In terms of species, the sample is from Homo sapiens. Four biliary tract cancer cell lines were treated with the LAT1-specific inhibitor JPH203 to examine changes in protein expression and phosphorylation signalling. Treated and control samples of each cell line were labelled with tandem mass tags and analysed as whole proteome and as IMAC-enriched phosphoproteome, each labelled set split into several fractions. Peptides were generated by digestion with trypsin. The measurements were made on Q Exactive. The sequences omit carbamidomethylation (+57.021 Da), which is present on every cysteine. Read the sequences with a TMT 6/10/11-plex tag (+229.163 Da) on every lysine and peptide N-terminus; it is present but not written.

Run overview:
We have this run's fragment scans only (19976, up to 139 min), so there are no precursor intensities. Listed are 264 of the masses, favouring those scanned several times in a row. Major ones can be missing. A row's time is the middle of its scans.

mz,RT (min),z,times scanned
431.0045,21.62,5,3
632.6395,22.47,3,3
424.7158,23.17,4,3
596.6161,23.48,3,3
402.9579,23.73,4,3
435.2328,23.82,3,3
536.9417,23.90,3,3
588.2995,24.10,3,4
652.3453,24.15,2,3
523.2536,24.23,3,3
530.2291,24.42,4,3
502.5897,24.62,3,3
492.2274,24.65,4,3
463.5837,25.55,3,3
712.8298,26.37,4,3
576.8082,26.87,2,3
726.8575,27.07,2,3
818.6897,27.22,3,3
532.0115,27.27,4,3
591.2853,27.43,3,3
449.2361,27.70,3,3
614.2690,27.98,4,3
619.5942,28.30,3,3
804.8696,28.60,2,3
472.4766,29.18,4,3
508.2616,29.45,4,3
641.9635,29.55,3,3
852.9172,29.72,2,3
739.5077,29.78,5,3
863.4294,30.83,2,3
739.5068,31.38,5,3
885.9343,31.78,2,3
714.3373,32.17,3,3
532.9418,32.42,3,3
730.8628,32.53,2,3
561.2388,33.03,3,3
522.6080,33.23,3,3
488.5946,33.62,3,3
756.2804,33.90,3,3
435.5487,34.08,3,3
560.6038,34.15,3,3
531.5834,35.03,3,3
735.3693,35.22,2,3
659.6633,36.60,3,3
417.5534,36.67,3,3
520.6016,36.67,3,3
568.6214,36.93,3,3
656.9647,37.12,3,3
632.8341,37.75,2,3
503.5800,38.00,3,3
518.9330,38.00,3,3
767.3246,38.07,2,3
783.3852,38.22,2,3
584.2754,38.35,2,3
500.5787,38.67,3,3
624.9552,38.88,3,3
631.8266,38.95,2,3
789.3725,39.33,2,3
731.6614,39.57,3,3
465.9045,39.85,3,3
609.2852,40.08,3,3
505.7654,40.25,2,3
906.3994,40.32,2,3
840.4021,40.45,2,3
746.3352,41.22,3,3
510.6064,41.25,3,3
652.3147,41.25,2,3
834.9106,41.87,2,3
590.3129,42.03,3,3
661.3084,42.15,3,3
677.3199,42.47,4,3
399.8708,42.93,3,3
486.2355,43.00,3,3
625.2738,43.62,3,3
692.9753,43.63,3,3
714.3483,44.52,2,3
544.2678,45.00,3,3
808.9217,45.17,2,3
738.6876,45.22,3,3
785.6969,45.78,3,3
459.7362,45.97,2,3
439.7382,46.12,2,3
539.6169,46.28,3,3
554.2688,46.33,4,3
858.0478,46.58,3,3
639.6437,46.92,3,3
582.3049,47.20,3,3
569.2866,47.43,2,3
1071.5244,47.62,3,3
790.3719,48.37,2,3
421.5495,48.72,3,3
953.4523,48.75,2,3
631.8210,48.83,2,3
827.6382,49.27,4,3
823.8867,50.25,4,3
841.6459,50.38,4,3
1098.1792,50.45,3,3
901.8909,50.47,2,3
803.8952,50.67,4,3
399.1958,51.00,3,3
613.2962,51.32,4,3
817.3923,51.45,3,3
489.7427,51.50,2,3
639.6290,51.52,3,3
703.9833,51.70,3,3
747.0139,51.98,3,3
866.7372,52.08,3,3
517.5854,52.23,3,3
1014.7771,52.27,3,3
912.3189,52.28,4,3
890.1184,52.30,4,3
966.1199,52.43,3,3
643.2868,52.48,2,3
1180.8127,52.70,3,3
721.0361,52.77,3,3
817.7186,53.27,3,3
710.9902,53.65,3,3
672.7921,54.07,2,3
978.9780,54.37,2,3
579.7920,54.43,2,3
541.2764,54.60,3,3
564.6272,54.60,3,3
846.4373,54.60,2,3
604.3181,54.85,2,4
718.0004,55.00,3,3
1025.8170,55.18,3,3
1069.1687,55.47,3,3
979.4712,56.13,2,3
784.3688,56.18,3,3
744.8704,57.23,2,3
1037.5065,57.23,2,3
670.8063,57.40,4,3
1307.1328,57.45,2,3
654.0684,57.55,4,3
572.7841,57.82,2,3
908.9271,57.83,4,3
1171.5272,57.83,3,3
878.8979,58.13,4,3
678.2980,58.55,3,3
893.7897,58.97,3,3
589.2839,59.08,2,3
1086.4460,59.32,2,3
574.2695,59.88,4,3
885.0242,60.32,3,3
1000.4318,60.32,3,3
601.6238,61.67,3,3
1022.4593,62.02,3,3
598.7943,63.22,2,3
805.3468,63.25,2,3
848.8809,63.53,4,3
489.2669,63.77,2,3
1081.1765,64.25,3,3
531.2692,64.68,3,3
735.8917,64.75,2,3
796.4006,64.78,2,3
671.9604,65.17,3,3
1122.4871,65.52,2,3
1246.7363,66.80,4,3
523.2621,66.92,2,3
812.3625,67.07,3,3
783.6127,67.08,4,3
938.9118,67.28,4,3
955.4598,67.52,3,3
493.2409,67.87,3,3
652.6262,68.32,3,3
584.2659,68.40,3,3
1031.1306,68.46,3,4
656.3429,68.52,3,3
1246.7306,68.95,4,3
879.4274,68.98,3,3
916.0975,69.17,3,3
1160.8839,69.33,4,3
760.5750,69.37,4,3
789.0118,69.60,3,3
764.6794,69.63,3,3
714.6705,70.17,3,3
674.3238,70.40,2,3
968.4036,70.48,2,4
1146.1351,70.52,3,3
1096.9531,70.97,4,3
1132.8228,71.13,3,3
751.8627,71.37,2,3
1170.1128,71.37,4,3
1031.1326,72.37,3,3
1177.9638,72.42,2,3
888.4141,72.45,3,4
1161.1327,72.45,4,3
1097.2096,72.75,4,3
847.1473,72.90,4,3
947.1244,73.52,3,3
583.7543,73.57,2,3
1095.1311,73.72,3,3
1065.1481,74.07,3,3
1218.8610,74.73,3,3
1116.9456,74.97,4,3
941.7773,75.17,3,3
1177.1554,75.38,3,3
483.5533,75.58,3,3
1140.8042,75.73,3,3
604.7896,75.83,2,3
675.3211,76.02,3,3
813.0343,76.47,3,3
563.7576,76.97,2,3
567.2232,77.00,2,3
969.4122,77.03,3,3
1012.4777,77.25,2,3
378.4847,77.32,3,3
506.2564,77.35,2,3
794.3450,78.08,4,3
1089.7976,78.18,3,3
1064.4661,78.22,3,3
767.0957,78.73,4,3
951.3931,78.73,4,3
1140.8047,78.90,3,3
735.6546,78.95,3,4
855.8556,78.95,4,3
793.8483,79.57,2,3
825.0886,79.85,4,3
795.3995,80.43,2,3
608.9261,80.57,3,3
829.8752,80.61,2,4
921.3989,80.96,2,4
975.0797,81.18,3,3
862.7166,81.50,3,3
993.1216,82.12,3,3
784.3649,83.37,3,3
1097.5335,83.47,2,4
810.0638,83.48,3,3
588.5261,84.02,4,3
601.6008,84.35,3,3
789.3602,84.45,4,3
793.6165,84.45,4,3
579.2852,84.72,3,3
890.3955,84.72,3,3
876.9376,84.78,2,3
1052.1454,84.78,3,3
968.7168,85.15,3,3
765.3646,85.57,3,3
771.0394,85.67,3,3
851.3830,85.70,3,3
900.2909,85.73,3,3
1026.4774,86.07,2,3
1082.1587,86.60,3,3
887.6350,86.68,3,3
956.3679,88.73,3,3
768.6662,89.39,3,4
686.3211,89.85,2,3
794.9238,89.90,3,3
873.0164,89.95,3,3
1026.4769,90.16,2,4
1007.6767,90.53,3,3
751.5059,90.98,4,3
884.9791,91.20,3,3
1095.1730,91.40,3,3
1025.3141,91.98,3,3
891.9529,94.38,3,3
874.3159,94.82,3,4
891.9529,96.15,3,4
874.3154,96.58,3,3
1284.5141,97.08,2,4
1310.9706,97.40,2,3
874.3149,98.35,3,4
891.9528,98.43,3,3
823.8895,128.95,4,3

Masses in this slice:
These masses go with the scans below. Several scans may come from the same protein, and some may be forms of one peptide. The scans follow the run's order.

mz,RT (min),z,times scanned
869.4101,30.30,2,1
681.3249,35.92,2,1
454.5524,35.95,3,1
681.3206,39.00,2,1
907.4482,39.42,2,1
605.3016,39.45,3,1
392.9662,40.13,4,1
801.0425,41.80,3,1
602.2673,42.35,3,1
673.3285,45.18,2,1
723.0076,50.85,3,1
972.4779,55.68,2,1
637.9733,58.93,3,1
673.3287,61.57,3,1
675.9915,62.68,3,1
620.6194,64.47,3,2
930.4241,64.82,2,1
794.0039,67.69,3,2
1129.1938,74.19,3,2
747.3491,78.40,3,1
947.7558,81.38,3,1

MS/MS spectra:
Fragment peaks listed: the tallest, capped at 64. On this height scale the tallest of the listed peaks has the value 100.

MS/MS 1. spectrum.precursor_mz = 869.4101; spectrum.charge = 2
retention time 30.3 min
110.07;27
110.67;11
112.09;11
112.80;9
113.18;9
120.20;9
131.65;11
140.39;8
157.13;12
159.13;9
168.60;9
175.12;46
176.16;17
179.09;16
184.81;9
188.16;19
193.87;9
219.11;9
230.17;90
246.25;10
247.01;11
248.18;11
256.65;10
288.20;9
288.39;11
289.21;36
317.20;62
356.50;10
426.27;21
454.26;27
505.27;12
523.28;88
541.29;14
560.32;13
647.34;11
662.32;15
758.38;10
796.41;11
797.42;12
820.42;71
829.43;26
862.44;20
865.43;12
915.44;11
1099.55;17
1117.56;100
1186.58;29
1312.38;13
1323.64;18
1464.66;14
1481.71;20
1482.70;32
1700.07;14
Candidate: SHS[+79.9663]PSASQSGSQLR - fair; or SHSPS[+79.9663]ASQSGSQLR - speculative; or SHSPSAS[+79.9663]QSGSQLR - speculative
The peaks do not settle the modification site.
Protein: LIM domain only protein 7 (LMO7, Q8WWI1)
Identified fragments for the first candidate:
mz,ion
110.07,immonium H
112.09,immonium R-NH3
175.12,y1+
230.17,intact tag
288.20,y2+
289.21,a1+
317.20,b1+
426.27,a2+
454.26,b2+
523.28,b3-H3PO4+
560.32,y5+
647.34,y6+
662.32,y13-H3PO4++
758.38,y7-NH3+
820.42,prec-H3PO4++
862.44,y8+
865.43,b7-H3PO4+
1099.55,y11-H2O+
1117.56,y11+
1186.58,y12-H3PO4+
1323.64,y13-H3PO4+

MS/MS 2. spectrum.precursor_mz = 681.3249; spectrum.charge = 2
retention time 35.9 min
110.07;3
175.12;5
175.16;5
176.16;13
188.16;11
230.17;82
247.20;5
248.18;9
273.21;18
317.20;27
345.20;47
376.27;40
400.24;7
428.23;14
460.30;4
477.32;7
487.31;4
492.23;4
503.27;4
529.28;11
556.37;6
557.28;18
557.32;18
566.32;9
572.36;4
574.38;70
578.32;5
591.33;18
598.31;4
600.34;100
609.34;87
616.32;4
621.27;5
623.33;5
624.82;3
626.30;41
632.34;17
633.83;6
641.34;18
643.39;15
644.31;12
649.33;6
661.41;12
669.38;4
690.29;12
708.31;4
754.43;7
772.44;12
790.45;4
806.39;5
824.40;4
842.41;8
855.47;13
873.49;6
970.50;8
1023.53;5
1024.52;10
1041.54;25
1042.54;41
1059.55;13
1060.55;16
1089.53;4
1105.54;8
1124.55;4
Candidate: DM[+15.9949]ES[+79.9663]PTK - firm
Protein: Microtubule-associated protein 4 (MAP4, P27816)
Identified fragments:
mz,ion
230.17,intact tag
317.20,a1+
345.20,b1+
376.27,y1+
428.23,b2-CH4SO+
460.30,y2-NH3+
477.32,y2+
492.23,b2+
556.37,y3-H2O+
557.28,b3-CH4SO+
574.38,y3+
621.27,b3+
632.34,prec-H3PO4++
643.39,y4-H3PO4+
649.33,prec-CH4SO++
690.29,b4-H3PO4+
772.44,y5-H3PO4+

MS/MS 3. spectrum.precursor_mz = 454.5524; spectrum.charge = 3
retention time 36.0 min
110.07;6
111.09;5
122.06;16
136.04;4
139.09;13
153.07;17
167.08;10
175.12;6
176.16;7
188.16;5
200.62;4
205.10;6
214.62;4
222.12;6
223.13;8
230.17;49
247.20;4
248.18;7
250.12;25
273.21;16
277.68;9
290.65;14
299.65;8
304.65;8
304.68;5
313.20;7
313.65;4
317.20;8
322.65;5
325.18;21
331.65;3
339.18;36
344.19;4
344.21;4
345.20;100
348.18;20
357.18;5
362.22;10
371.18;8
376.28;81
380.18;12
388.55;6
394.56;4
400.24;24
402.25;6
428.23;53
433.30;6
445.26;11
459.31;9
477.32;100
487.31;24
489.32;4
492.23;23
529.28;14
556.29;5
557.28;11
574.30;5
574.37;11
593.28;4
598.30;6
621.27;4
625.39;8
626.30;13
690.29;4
The same neutral mass as scan 2, at another charge and at about the same time. The peaks in common include that scan's b1+, b2+, b3+, y1+, y2+ and y3+.
Candidate: DM[+15.9949]ES[+79.9663]PTK - firm
Protein: Microtubule-associated protein 4 (MAP4, P27816)
Identified fragments:
mz,ion
230.17,intact tag
317.20,a1+
345.20,b1+
376.28,y1+
428.23,b2-CH4SO+
459.31,y2-H2O+
477.32,y2+
492.23,b2+
557.28,b3-CH4SO+
574.37,y3+
593.28,a3+
621.27,b3+
690.29,b4-H3PO4+

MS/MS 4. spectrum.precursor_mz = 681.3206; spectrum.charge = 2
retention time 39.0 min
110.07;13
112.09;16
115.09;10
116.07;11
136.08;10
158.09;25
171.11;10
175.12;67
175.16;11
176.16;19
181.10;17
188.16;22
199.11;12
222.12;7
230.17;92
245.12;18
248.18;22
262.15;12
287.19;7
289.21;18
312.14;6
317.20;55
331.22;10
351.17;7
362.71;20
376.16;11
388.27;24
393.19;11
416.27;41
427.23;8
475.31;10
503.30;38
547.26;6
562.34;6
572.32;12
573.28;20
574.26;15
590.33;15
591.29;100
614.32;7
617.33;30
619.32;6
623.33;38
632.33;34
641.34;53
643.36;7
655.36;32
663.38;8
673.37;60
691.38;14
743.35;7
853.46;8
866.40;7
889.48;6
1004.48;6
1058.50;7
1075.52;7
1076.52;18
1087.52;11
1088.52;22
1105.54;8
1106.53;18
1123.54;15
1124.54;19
Candidate: SVSST[+79.9663]PTMSR - good
Protein: TATA element modulatory factor (TMF1, P82094)
Identified fragments:
mz,ion
112.09,immonium R-NH3
158.09,y1-NH3+
171.11,int PT-CO
175.12,y1+
181.10,int PT-H2O
199.11,int PT
230.17,intact tag
245.12,y2-NH3+
262.15,y2+
289.21,a1+
317.20,b1+
376.16,y3-NH3+
388.27,a2+
393.19,y3+
416.27,b2+
475.31,a3+
503.30,b3+
562.34,a4+
572.32,b4-H2O+
573.28,y5-H2O+
574.26,y5-NH3+
590.33,b4+
591.29,y5+
632.33,prec-H3PO4++
673.37,b5-H3PO4+

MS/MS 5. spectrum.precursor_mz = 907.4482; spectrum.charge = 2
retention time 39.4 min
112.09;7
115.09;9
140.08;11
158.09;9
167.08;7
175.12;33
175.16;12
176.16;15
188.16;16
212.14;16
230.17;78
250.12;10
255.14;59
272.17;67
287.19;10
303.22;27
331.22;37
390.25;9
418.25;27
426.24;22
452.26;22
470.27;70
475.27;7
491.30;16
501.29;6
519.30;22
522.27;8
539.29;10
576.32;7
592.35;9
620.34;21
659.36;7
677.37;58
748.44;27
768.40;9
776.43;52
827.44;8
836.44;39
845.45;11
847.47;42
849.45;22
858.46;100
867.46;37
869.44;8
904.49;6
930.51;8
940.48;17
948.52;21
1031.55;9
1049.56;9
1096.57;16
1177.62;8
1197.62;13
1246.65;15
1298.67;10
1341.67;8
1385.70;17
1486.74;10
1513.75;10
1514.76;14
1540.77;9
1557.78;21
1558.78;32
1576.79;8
Candidate: TSTTGVATTQS[+79.9663]PTPR - firm
Protein: LIM domain only protein 7 (LMO7, Q8WWI1)
Identified fragments:
mz,ion
112.09,immonium R-NH3
158.09,y1-NH3+
175.12,y1+
230.17,intact tag
255.14,y2-NH3+
272.17,y2+
303.22,a1+
331.22,b1+
390.25,a2+
418.25,b2+
452.26,y4-H2O+
470.27,y4+
491.30,a3+
501.29,b3-H2O+
519.30,b3+
539.29,y5-H3PO4+
592.35,a4+
620.34,b4+
659.36,b5-H2O+
677.37,b5+
748.44,a6+
768.40,y7-H3PO4+
776.43,b6+
847.47,b7+
858.46,prec-H3PO4++
869.44,y8-H3PO4+
930.51,b8-H2O+
940.48,y9-H3PO4+
948.52,b8+
1031.55,b9-H2O+
1049.56,b9+
1096.57,y11-H3PO4+
1177.62,b10+
1197.62,y12-H3PO4+
1246.65,b11-H3PO4+
1298.67,y13-H3PO4+
1385.70,y14-H3PO4+

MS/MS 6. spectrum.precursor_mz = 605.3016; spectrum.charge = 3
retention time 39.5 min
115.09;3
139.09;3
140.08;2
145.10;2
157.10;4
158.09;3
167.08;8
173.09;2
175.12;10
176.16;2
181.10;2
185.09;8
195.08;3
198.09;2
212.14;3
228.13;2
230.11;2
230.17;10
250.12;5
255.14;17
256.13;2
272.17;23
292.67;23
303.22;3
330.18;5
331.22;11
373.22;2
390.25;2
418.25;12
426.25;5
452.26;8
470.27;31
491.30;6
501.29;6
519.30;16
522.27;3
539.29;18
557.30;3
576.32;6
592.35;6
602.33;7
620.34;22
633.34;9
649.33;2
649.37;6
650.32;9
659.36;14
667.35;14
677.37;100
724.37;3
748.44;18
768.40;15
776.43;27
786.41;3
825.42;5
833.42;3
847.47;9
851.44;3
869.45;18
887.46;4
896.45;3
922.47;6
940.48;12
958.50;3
The same neutral mass as scan 5, in a different charge state and at about the same time. The peaks in common include scan 5's b3+, b4+, b5+, b6+, b7+, y1+, y2+ and y4+.
Candidate: TSTTGVATTQS[+79.9663]PTPR - good
Protein: LIM domain only protein 7 (LMO7, Q8WWI1)
Identified fragments:
mz,ion
145.10,int AT-CO
157.10,int GV
158.09,y1-NH3+
173.09,int AT
175.12,y1+
228.13,int GVA
230.11,int TQ
230.17,intact tag
255.14,y2-NH3+
272.17,y2+
303.22,a1+
331.22,b1+
373.22,y3+
390.25,a2+
418.25,b2+
452.26,y4-H2O+
470.27,y4+
491.30,a3+
501.29,b3-H2O+
519.30,b3+
539.29,y5-H3PO4+
592.35,a4+
602.33,b4-H2O+
620.34,b4+
649.37,a5+
659.36,b5-H2O+
667.35,y6-H3PO4+
677.37,b5+
748.44,a6+
768.40,y7-H3PO4+
776.43,b6+
847.47,b7+
869.45,y8-H3PO4+
940.48,y9-H3PO4+

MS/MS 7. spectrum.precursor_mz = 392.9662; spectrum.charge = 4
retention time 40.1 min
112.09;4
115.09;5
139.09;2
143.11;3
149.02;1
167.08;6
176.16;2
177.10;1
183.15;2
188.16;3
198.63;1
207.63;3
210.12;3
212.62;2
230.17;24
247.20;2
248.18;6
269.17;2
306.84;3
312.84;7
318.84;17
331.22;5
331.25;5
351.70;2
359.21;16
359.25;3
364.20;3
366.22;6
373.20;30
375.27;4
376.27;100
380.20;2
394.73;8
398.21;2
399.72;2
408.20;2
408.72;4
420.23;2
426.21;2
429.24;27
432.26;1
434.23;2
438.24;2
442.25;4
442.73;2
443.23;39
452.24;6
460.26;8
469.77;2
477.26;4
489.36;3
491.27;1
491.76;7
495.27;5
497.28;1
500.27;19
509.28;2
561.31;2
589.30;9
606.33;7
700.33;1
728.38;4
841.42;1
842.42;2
Candidate: ETERAS[+79.9663]PIK - firm
Protein: Microtubule-associated protein 4 (MAP4, P27816)
Identified fragments:
mz,ion
112.09,immonium R-NH3
230.17,intact tag
331.22,a1+
359.21,b1+
359.25,y1-NH3+
364.20,b4-H2O++
373.20,b4++
376.27,y1+
399.72,b5-H2O++
408.72,b5++
432.26,a2+
442.25,b2-H2O+
443.23,b6-H3PO4++
460.26,b2+
489.36,y2+
491.76,b7-H3PO4++
561.31,a3+
589.30,b3+

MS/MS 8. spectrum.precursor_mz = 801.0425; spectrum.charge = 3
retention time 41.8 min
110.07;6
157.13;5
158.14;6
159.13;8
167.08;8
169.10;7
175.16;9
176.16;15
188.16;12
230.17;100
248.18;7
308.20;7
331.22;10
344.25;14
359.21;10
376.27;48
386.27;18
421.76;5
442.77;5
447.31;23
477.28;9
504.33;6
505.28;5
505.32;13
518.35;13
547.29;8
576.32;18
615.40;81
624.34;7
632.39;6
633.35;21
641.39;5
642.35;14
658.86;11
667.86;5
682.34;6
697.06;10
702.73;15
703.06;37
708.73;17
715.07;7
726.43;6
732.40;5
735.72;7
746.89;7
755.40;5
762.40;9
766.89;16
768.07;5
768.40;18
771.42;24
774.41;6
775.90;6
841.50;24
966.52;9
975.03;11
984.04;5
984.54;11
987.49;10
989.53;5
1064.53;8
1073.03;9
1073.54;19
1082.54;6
Candidate: none found

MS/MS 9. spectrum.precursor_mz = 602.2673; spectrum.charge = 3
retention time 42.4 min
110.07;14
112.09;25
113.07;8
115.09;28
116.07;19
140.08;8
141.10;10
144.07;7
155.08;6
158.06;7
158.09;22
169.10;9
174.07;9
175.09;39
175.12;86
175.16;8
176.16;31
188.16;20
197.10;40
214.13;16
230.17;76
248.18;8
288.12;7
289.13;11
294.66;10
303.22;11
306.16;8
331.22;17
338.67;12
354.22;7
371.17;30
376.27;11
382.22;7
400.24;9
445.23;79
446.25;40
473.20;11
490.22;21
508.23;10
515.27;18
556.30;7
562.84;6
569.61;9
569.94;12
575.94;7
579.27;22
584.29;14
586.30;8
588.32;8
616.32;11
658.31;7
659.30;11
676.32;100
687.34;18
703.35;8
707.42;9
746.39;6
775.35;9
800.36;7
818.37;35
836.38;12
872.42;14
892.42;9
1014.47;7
Candidate: TDS[+79.9663]TSDGRPAWM[+15.9949]R - tentative; or TDSTS[+79.9663]DGRPAWM[+15.9949]R - speculative; or TDST[+79.9663]SDGRPAWM[+15.9949]R - speculative; or TDSTS[+79.9663]DGRPAW[+15.9949]MR - speculative
The peaks do not settle the modification site.
Protein: Cytoplasmic dynein 1 heavy chain 1 (DYNC1H1, Q14204)
Identified fragments for the first candidate:
mz,ion
112.09,immonium R-NH3
141.10,int PA-CO
158.09,y1-NH3+
169.10,int PA
175.12,y1+
214.13,int GR
230.17,intact tag
303.22,a1+
331.22,b1+
338.67,y5++
382.22,int GRPA
445.23,y7++
446.25,b2+
490.22,y3-H2O+
508.23,y3+
515.27,b3-H3PO4+
569.61,prec-H3PO4+++
569.94,prec-H3PO4+++ isotope
579.27,y4+
616.32,b4-H3PO4+
659.30,y5-NH3+
676.32,y5+
703.35,b5-H3PO4+
818.37,b6-H3PO4+
872.42,y7-NH3+

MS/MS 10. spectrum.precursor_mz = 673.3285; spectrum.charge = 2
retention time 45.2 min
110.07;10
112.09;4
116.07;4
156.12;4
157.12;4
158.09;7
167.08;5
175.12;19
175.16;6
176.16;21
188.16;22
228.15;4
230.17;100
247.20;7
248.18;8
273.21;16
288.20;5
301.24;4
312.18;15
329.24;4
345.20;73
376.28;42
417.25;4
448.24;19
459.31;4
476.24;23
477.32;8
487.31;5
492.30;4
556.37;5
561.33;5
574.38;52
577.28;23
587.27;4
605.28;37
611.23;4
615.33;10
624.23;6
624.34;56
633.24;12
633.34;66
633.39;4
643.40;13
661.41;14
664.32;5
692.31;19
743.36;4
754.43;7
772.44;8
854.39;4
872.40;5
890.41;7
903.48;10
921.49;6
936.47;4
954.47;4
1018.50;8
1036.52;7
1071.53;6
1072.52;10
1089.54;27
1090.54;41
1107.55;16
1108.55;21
Compared with scan 2, this peptide measures about 15.99 Da lighter. Shared peaks include that scan's b1+, y1+, y2+ and y3+. Moved by the same mass: that scan's b2+ to 476.24, b3+ to 605.28.
Candidate: DMES[+79.9663]PTK - good
Protein: Microtubule-associated protein 4 (MAP4, P27816)
Identified fragments:
mz,ion
230.17,intact tag
345.20,b1+
376.28,y1+
448.24,a2+
459.31,y2-H2O+
476.24,b2+
477.32,y2+
556.37,y3-H2O+
574.38,y3+
577.28,a3+
587.27,b3-H2O+
605.28,b3+
624.34,prec-H3PO4++
643.40,y4-H3PO4+
664.32,prec-H2O++
772.44,y5-H3PO4+
872.40,b6-H3PO4+
903.48,y6-H3PO4+

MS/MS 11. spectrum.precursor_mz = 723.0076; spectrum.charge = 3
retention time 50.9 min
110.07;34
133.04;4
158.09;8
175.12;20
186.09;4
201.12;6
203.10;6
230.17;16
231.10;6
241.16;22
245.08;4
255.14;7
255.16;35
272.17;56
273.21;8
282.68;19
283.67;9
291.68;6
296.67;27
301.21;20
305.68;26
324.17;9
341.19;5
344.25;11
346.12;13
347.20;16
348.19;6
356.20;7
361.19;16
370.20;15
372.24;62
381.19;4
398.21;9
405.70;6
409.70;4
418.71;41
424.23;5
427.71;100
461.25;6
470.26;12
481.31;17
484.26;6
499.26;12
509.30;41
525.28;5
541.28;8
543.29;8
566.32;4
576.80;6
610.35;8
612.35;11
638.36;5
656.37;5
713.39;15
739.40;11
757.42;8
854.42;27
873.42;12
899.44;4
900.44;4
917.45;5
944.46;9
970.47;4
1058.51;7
Candidate: AAHTEDINACTLTTS[+79.9663]PR - good
Protein: RAF proto-oncogene serine/threonine-protein kinase (RAF1, P04049)
Identified fragments:
mz,ion
110.07,immonium H
133.04,immonium C(cam)
158.09,y1-NH3+
175.12,y1+
186.09,int NA
203.10,int TT
230.17,intact tag
231.10,int TE
245.08,int ED
255.14,y2-NH3+
255.16,b3++
272.17,y2+
273.21,a1+
296.67,b4-H2O++
301.21,b1+
305.68,b4++
341.19,y3-H3PO4+
344.25,a2+
346.12,int TED
361.19,b5-H2O++
370.20,b5++
372.24,b2+
418.71,b6-H2O++
427.71,b6++
481.31,a3+
484.26,b7++
509.30,b3+
541.28,b8++
543.29,y5-H3PO4+
576.80,b9++
610.35,b4+
656.37,y6-H3PO4+
757.42,y7-H3PO4+
854.42,b6+
899.44,b15-H3PO4++
917.45,y8-H3PO4+

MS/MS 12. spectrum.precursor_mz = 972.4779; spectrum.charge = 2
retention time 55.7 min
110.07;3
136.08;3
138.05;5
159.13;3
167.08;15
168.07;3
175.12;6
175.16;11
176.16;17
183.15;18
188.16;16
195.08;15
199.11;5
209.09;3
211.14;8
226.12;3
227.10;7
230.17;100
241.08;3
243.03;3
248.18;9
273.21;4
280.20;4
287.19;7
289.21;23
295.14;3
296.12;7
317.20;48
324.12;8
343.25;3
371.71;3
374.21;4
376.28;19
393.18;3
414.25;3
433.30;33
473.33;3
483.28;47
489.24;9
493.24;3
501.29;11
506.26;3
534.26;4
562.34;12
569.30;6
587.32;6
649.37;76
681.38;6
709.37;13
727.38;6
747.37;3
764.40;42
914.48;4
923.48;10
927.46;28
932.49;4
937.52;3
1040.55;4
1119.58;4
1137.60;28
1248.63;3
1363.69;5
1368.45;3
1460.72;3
Candidate: SPSPEPIY[+79.9663]N[+0.9840]SEGK - good
Protein: Isoform 5 of Splicing factor 1 (SF1, Q15637-5) (or a close relative)
Identified fragments:
mz,ion
136.08,immonium Y
183.15,int PI-CO
199.11,int PE-CO
209.09,int PE-H2O
211.14,int PI
227.10,int PE
230.17,intact tag
289.21,a1+
317.20,b1+
376.28,y1+
414.25,b2+
433.30,y2+
483.28,b3-H2O+
501.29,b3+
562.34,y3+
649.37,y4+
709.37,b5-H2O+
727.38,b5+
747.37,y5-NH3+
764.40,y5+
923.48,prec-H3PO4++
937.52,b7+

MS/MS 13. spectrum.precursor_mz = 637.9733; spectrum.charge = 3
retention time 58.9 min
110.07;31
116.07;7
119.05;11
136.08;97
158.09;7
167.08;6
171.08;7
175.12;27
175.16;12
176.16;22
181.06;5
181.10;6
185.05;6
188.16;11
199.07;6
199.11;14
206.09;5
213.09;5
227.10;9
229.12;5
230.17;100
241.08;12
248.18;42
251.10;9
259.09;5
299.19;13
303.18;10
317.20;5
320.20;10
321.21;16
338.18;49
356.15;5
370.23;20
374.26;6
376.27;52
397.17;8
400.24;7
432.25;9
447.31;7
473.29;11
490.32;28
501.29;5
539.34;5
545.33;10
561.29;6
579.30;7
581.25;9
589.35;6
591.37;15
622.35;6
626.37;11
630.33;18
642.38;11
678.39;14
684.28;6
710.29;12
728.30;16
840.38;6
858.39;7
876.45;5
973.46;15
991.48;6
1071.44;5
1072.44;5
Candidate: S[+79.9663]TTELDDYSTNK - fair; or ST[+79.9663]TELDDYSTNK - speculative
The peaks do not settle the modification site.
Protein: LIM domain only protein 7 (LMO7, Q8WWI1)
Identified fragments for the first candidate:
mz,ion
136.08,immonium Y
230.17,intact tag
376.27,y1+
397.17,b1+
400.24,b2-H3PO4+
473.29,y2-NH3+
490.32,y2+
501.29,b3-H3PO4+
581.25,b3-H2O+
591.37,y3+
630.33,b4-H3PO4+
678.39,y4+
710.29,b4-H2O+
728.30,b4+
973.46,b7-H3PO4+
1071.44,b7+
1072.44,b7+ isotope

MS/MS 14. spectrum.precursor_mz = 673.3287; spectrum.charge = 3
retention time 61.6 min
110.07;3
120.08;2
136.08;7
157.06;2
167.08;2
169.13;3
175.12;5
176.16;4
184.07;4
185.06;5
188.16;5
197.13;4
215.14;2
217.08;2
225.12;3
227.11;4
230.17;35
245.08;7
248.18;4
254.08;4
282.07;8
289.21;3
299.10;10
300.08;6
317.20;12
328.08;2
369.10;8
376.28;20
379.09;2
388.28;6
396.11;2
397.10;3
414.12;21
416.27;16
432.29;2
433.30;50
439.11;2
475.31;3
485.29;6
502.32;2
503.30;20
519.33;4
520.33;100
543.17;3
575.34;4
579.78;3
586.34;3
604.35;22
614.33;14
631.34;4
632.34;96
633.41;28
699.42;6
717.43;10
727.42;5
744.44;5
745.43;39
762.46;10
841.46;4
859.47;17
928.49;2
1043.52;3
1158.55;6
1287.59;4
Candidate: SVSEINS[+79.9663]DDELSGK - firm
Protein: TATA element modulatory factor (TMF1, P82094)
Identified fragments:
mz,ion
217.08,int SE
230.17,intact tag
245.08,int DE
289.21,a1+
317.20,b1+
376.28,y1+
388.28,a2+
416.27,b2+
433.30,y2+
475.31,a3+
485.29,b3-H2O+
502.32,y3-H2O+
503.30,b3+
520.33,y3+
604.35,a4+
614.33,b4-H2O+
632.34,b4+
633.41,y4+
717.43,a5+
727.42,b5-H2O+
744.44,y5-H2O+
745.43,b5+
762.46,y5+
841.46,b6-H2O+
859.47,b6+
928.49,b7-H3PO4+
1043.52,b8-H3PO4+
1158.55,b9-H3PO4+
1287.59,b10-H3PO4+

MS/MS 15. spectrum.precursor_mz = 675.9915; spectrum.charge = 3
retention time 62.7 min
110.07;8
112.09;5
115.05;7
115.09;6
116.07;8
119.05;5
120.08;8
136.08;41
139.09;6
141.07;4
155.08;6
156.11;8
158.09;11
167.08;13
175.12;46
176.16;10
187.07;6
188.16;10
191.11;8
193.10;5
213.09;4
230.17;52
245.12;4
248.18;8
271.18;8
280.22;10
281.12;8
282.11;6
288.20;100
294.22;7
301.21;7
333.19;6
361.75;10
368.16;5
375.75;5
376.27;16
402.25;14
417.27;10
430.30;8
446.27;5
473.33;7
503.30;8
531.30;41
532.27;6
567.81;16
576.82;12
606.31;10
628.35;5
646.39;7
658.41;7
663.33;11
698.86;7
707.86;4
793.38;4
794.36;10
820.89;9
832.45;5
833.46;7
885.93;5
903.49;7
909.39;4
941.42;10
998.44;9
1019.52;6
Candidate: KYT[+79.9663]GEDFDEDLR - firm
Protein: Cytoplasmic dynein 1 heavy chain 1 (DYNC1H1, Q14204)
Identified fragments:
mz,ion
112.09,immonium R-NH3
120.08,immonium F
136.08,immonium Y
158.09,y1-NH3+
175.12,y1+
230.17,intact tag
271.18,y2-NH3+
288.20,y2+
294.22,b1++
375.75,b2++
417.27,b3-H3PO4++
532.27,y4+
567.81,b6-H3PO4++
698.86,b8-H3PO4++
794.36,y6+
820.89,b10-H3PO4++
909.39,y7+

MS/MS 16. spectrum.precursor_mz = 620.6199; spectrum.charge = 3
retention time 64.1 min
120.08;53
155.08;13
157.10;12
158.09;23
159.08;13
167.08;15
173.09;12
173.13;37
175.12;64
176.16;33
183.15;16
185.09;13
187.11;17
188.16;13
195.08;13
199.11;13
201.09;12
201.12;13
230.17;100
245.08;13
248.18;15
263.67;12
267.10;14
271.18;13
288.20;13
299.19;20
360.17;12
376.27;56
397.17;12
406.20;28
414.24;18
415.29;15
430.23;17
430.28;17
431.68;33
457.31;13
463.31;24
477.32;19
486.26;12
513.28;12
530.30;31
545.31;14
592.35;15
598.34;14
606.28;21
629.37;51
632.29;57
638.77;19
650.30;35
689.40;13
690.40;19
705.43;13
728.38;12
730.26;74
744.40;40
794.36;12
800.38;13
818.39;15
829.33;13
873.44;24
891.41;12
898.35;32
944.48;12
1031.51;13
Candidate: S[+79.9663]MSDVSAEDVQNLR - good
Protein: LIM domain only protein 7 (LMO7, Q8WWI1)
Identified fragments:
mz,ion
158.09,y1-NH3+
175.12,y1+
230.17,intact tag
271.18,y2-NH3+
288.20,y2+
397.17,b1+
430.23,b2-H3PO4+
513.28,y4-NH3+
530.30,y4+
629.37,y5+
632.29,b4-H3PO4+
730.26,b4+
744.40,y6+
818.39,b6-H3PO4+
829.33,b5+
873.44,y7+
898.35,b6-H2O+
944.48,y8+
1031.51,y9+

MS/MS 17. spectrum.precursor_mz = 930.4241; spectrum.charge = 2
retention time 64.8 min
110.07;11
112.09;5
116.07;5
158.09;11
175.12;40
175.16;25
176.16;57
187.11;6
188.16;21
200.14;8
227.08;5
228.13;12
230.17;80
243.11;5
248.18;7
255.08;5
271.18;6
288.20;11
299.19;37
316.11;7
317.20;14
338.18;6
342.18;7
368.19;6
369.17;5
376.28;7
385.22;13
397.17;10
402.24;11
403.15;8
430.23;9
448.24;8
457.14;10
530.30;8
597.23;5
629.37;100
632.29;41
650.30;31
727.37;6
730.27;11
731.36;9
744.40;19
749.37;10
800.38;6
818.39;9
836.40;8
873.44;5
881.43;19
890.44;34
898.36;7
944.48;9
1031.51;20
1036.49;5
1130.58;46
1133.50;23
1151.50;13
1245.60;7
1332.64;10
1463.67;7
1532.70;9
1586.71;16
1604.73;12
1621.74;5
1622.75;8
The same neutral mass as scan 16, in a different charge state. The peaks in common include that scan's y1+, y2+, y4+, y5+, y6+, y7+, y8+ and y9+.
Candidate: S[+79.9663]MSDVSAEDVQNLR - good
Protein: LIM domain only protein 7 (LMO7, Q8WWI1)
Identified fragments:
mz,ion
112.09,immonium R-NH3
158.09,y1-NH3+
175.12,y1+
187.11,int VS
200.14,int VQ-CO
228.13,int VQ
230.17,intact tag
243.11,int QN
271.18,y2-NH3+
288.20,y2+
316.11,int AED
342.18,int VQN
369.17,a1+
385.22,y3-NH3+
397.17,b1+
403.15,int SAED
430.23,b2-H3PO4+
530.30,y4+
597.23,b3-H2O+
629.37,y5+
632.29,b4-H3PO4+
727.37,y6-NH3+
730.27,b4+
731.36,b5-H3PO4+
744.40,y6+
818.39,b6-H3PO4+
873.44,y7+
881.43,prec-H3PO4++
898.36,b6-H2O+
944.48,y8+
1031.51,y9+
1130.58,y10+
1133.50,b9-H3PO4+
1245.60,y11+
1332.64,y12+
1463.67,y13+

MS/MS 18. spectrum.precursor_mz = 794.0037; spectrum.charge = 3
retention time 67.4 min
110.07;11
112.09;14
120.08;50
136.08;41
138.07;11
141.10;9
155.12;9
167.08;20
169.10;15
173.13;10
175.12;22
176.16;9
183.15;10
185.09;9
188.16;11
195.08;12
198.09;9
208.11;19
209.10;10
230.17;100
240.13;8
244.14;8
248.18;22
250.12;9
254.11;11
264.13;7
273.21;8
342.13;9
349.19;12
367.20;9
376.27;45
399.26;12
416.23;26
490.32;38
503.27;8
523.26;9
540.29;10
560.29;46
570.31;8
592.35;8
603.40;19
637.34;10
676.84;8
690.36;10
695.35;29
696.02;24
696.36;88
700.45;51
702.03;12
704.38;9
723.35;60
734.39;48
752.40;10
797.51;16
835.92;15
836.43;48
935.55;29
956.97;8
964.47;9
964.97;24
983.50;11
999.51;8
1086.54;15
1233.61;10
Candidate: ADSGYLFS[+79.9663]GS[+79.9663]RPPSQVS[+79.9663]R - tentative; or ADSGYLFSGS[+79.9663]RPPS[+79.9663]QVS[+79.9663]R - speculative; or ADSGYLFS[+79.9663]GSRPPS[+79.9663]QVS[+79.9663]R - speculative; or ADSGYLFS[+79.9663]GS[+79.9663]RPPS[+79.9663]QVSR - speculative
The peaks do not settle the modification site.
Protein: Transmembrane protein 201 (TMEM201, Q5SNT2)
Identified fragments for the first candidate:
mz,ion
112.09,immonium R-NH3
120.08,immonium F
136.08,immonium Y
175.12,y1+
230.17,intact tag
244.14,y2-H3PO4+
273.21,a1+
416.23,b2+
503.27,b3+
560.29,b4+
695.35,a5+
723.35,b5+
752.40,y7-H3PO4+
836.43,b6+
983.50,b7+

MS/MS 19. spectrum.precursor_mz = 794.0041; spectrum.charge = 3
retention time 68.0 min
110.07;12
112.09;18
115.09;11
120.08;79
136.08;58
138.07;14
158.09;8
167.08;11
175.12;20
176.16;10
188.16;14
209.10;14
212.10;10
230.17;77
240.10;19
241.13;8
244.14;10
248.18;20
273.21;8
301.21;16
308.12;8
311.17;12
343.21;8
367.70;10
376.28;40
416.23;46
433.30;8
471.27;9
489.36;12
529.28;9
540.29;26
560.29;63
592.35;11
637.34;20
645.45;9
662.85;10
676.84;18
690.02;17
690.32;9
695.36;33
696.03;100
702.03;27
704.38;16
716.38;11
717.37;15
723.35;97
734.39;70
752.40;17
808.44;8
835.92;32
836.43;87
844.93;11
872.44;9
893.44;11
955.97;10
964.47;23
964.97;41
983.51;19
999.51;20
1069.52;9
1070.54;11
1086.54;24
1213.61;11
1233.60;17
Candidate: ADSGYLFSGS[+79.9663]RPPS[+79.9663]QVS[+79.9663]R - fair; or ADSGYLFS[+79.9663]GS[+79.9663]RPPSQVS[+79.9663]R - speculative; or ADSGYLFS[+79.9663]GSRPPS[+79.9663]QVS[+79.9663]R - speculative
The peaks do not settle the modification site.
Protein: Transmembrane protein 201 (TMEM201, Q5SNT2)
Identified fragments for the first candidate:
mz,ion
112.09,immonium R-NH3
120.08,immonium F
136.08,immonium Y
158.09,y1-NH3+
175.12,y1+
230.17,intact tag
244.14,y2-H3PO4+
273.21,a1+
301.21,b1+
308.12,int SGY
343.21,y3-H3PO4+
416.23,b2+
471.27,y4-H3PO4+
560.29,b4+
676.84,b11-H3PO4++
695.36,a5+
723.35,b5+
808.44,a6+
836.43,b6+
983.51,b7+
1070.54,b8+

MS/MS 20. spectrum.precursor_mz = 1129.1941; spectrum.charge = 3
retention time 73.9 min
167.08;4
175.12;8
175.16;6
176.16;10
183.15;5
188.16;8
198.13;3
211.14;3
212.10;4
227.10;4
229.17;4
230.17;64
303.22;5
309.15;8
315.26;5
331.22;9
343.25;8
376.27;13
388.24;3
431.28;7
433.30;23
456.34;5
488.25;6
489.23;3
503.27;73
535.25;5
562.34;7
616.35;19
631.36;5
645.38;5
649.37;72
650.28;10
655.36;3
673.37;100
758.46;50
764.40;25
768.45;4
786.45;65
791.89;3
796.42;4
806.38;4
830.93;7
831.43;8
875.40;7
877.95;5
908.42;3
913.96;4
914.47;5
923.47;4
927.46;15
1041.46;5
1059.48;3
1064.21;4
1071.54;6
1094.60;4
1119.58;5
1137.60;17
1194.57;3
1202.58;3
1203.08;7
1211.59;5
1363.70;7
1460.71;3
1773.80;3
Candidate: TGDLGIPPNPEDRS[+79.9663]PS[+79.9663]PEPIYNSEGK with an M+1 precursor - tentative; or TGDLGIPPNPEDRS[+79.9663]PSPEPIYN[+0.9840]S[+79.9663]EGK - speculative
Protein: Isoform 5 of Splicing factor 1 (SF1, Q15637-5) (or a close relative)
Identified fragments for the first candidate:
mz,ion
183.15,int IP-CO
211.14,int IP
212.10,int PN
227.10,int PE
230.17,intact tag
303.22,a1+
309.15,int PPN
331.22,b1+
376.27,y1+
388.24,b2+
433.30,y2+
488.25,int PIYN
503.27,b3+
535.25,int PPNPE
562.34,y3+
616.35,b4+
631.36,y4-H2O+
645.38,a5+
649.37,y4+
650.28,int PPNPED
655.36,b5-H2O+
673.37,b5+
758.46,a6+
768.45,b6-H2O+
786.45,b6+
796.42,b13++
830.93,b14-H3PO4++
831.43,b14-H3PO4++ isotope
1094.60,b9+
1119.58,y8-NH3+

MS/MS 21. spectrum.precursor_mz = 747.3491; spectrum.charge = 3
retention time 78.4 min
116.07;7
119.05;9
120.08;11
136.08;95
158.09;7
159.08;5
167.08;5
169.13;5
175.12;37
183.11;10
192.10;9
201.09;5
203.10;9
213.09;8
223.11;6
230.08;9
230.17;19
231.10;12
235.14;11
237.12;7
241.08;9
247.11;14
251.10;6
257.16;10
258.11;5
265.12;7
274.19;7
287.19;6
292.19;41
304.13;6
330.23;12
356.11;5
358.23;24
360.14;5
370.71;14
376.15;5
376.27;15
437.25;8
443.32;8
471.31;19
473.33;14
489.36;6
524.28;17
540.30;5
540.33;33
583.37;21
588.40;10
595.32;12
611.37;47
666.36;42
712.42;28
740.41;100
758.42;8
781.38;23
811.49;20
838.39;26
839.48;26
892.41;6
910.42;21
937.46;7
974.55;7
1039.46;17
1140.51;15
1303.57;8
Candidate: GAIS[+79.9663]AEVYTEEDAASYVR - firm
Protein: cAMP-dependent protein kinase type I-alpha regulatory subunit (PRKAR1A, P10644)
Identified fragments:
mz,ion
136.08,immonium Y
158.09,y1-NH3+
159.08,int AS
175.12,y1+
201.09,int AE
203.10,int TE-CO
213.09,int TE-H2O
223.11,int SY-CO
230.17,intact tag
231.10,int TE
237.12,int YT-CO
247.11,int YT-H2O
251.10,int SY
257.16,y2-NH3+
258.11,int DAA
265.12,int YT
274.19,y2+
287.19,b1+
330.23,a2+
358.23,b2+
360.14,int TEE
437.25,y3+
443.32,a3+
471.31,b3+
524.28,y4+
540.33,b4-H3PO4+
595.32,y5+
611.37,b5-H3PO4+
666.36,y6+
740.41,b6-H3PO4+
781.38,y7+
838.39,b6+
839.48,b7-H3PO4+
892.41,y8-H2O+
910.42,y8+
937.46,b7+
1039.46,y9+
1140.51,y10+
1303.57,y11+

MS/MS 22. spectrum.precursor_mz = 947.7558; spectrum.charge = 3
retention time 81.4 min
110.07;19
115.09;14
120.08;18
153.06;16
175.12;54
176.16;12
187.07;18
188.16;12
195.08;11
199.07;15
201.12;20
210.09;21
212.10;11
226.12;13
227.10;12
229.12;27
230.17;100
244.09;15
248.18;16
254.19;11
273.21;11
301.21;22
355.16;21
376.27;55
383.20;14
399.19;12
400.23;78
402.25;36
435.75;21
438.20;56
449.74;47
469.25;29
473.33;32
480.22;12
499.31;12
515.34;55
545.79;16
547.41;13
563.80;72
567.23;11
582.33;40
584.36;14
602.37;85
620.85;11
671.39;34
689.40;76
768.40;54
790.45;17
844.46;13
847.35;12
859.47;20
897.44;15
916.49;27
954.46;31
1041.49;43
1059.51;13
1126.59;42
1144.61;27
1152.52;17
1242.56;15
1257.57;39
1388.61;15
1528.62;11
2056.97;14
Candidate: ATLSSTS[+79.9663]GLDLMSESGEGEIS[+79.9663]PQR - good
Protein: LIM domain only protein 7 (LMO7, Q8WWI1)
Identified fragments:
mz,ion
175.12,y1+
187.07,int GE
201.12,int LS
226.12,int PQ
229.12,int LD
230.17,intact tag
244.09,int GEG
273.21,a1+
301.21,b1+
383.20,y3-NH3+
400.23,y3+
402.25,b2+
469.25,y4-H3PO4+
515.34,b3+
567.23,y4+
582.33,y5-H3PO4+
584.36,b4-H2O+
602.37,b4+
671.39,b5-H2O+
689.40,b5+
768.40,y7-H3PO4+
790.45,b6+
859.47,b7-H3PO4+
897.44,y8-H3PO4+
916.49,b8-H3PO4+
954.46,y9-H3PO4+
1041.49,y10-H3PO4+
1144.61,b10-H3PO4+
1257.57,y12-H3PO4+
1388.61,y13-H3PO4+

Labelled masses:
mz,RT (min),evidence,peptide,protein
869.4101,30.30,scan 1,SHS[+79.9663]PSASQSGSQLR (site uncertain),LMO7
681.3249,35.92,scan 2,DM[+15.9949]ES[+79.9663]PTK,MAP4
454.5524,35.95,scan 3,DM[+15.9949]ES[+79.9663]PTK,MAP4
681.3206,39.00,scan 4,SVSST[+79.9663]PTMSR,TMF1
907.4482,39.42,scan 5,TSTTGVATTQS[+79.9663]PTPR,LMO7
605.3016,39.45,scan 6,TSTTGVATTQS[+79.9663]PTPR,LMO7
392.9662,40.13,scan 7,ETERAS[+79.9663]PIK,MAP4
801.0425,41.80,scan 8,unlabelled,-
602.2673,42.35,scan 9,TDS[+79.9663]TSDGRPAWM[+15.9949]R (site uncertain),DYNC1H1
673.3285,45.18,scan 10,DMES[+79.9663]PTK,MAP4
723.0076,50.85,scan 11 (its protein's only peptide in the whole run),AAHTEDINACTLTTS[+79.9663]PR,RAF1 (rests on one peptide)
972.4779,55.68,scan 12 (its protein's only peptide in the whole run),SPSPEPIY[+79.9663]N[+0.9840]SEGK,SF1 (or a close relative) (rests on one peptide)
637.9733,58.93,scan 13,S[+79.9663]TTELDDYSTNK (site uncertain),LMO7
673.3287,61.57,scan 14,SVSEINS[+79.9663]DDELSGK,TMF1
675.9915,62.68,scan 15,KYT[+79.9663]GEDFDEDLR,DYNC1H1
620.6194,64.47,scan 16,S[+79.9663]MSDVSAEDVQNLR,LMO7
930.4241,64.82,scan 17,S[+79.9663]MSDVSAEDVQNLR,LMO7
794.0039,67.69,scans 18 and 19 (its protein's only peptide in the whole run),ADSGYLFSGS[+79.9663]RPPS[+79.9663]QVS[+79.9663]R (site uncertain),TMEM201 (rests on one peptide)
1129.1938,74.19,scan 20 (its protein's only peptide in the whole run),TGDLGIPPNPEDRS[+79.9663]PS[+79.9663]PEPIYNSEGK with an M+1 precursor (modification uncertain),SF1 (or a close relative) (rests on one peptide)
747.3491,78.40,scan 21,GAIS[+79.9663]AEVYTEEDAASYVR,PRKAR1A
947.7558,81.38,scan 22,ATLSSTS[+79.9663]GLDLMSESGEGEIS[+79.9663]PQR,LMO7

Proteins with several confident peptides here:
- Scans 1, 5, 6, 13, 16, 17 and 22: 5 peptides of LIM domain only protein 7 (LMO7, Q8WWI1). These scans cover residues 704-717, 1006-1029, 1423-1434 and 1576-1604 of its 1683 residues.
- Scans 2, 3, 7 and 10: 2 peptides of Microtubule-associated protein 4 (MAP4, P27816). These scans cover residues 277-283 and 353-361 of its 1152 residues.
- Scans 4 and 14: 2 peptides of TATA element modulatory factor (TMF1, P82094). These scans cover residues 338-351 and 925-934 of its 1093 residues.
- Scans 9 and 15: 2 peptides of Cytoplasmic dynein 1 heavy chain 1 (DYNC1H1, Q14204). These scans cover residues 2966-2977 and 4366-4378 of its 4646 residues.
- Scans 12 and 20: 2 peptides of Isoform 5 of Splicing factor 1 (SF1, Q15637-5). These scans cover residues 192-217 of its 673 residues. Each could also come from a close relative.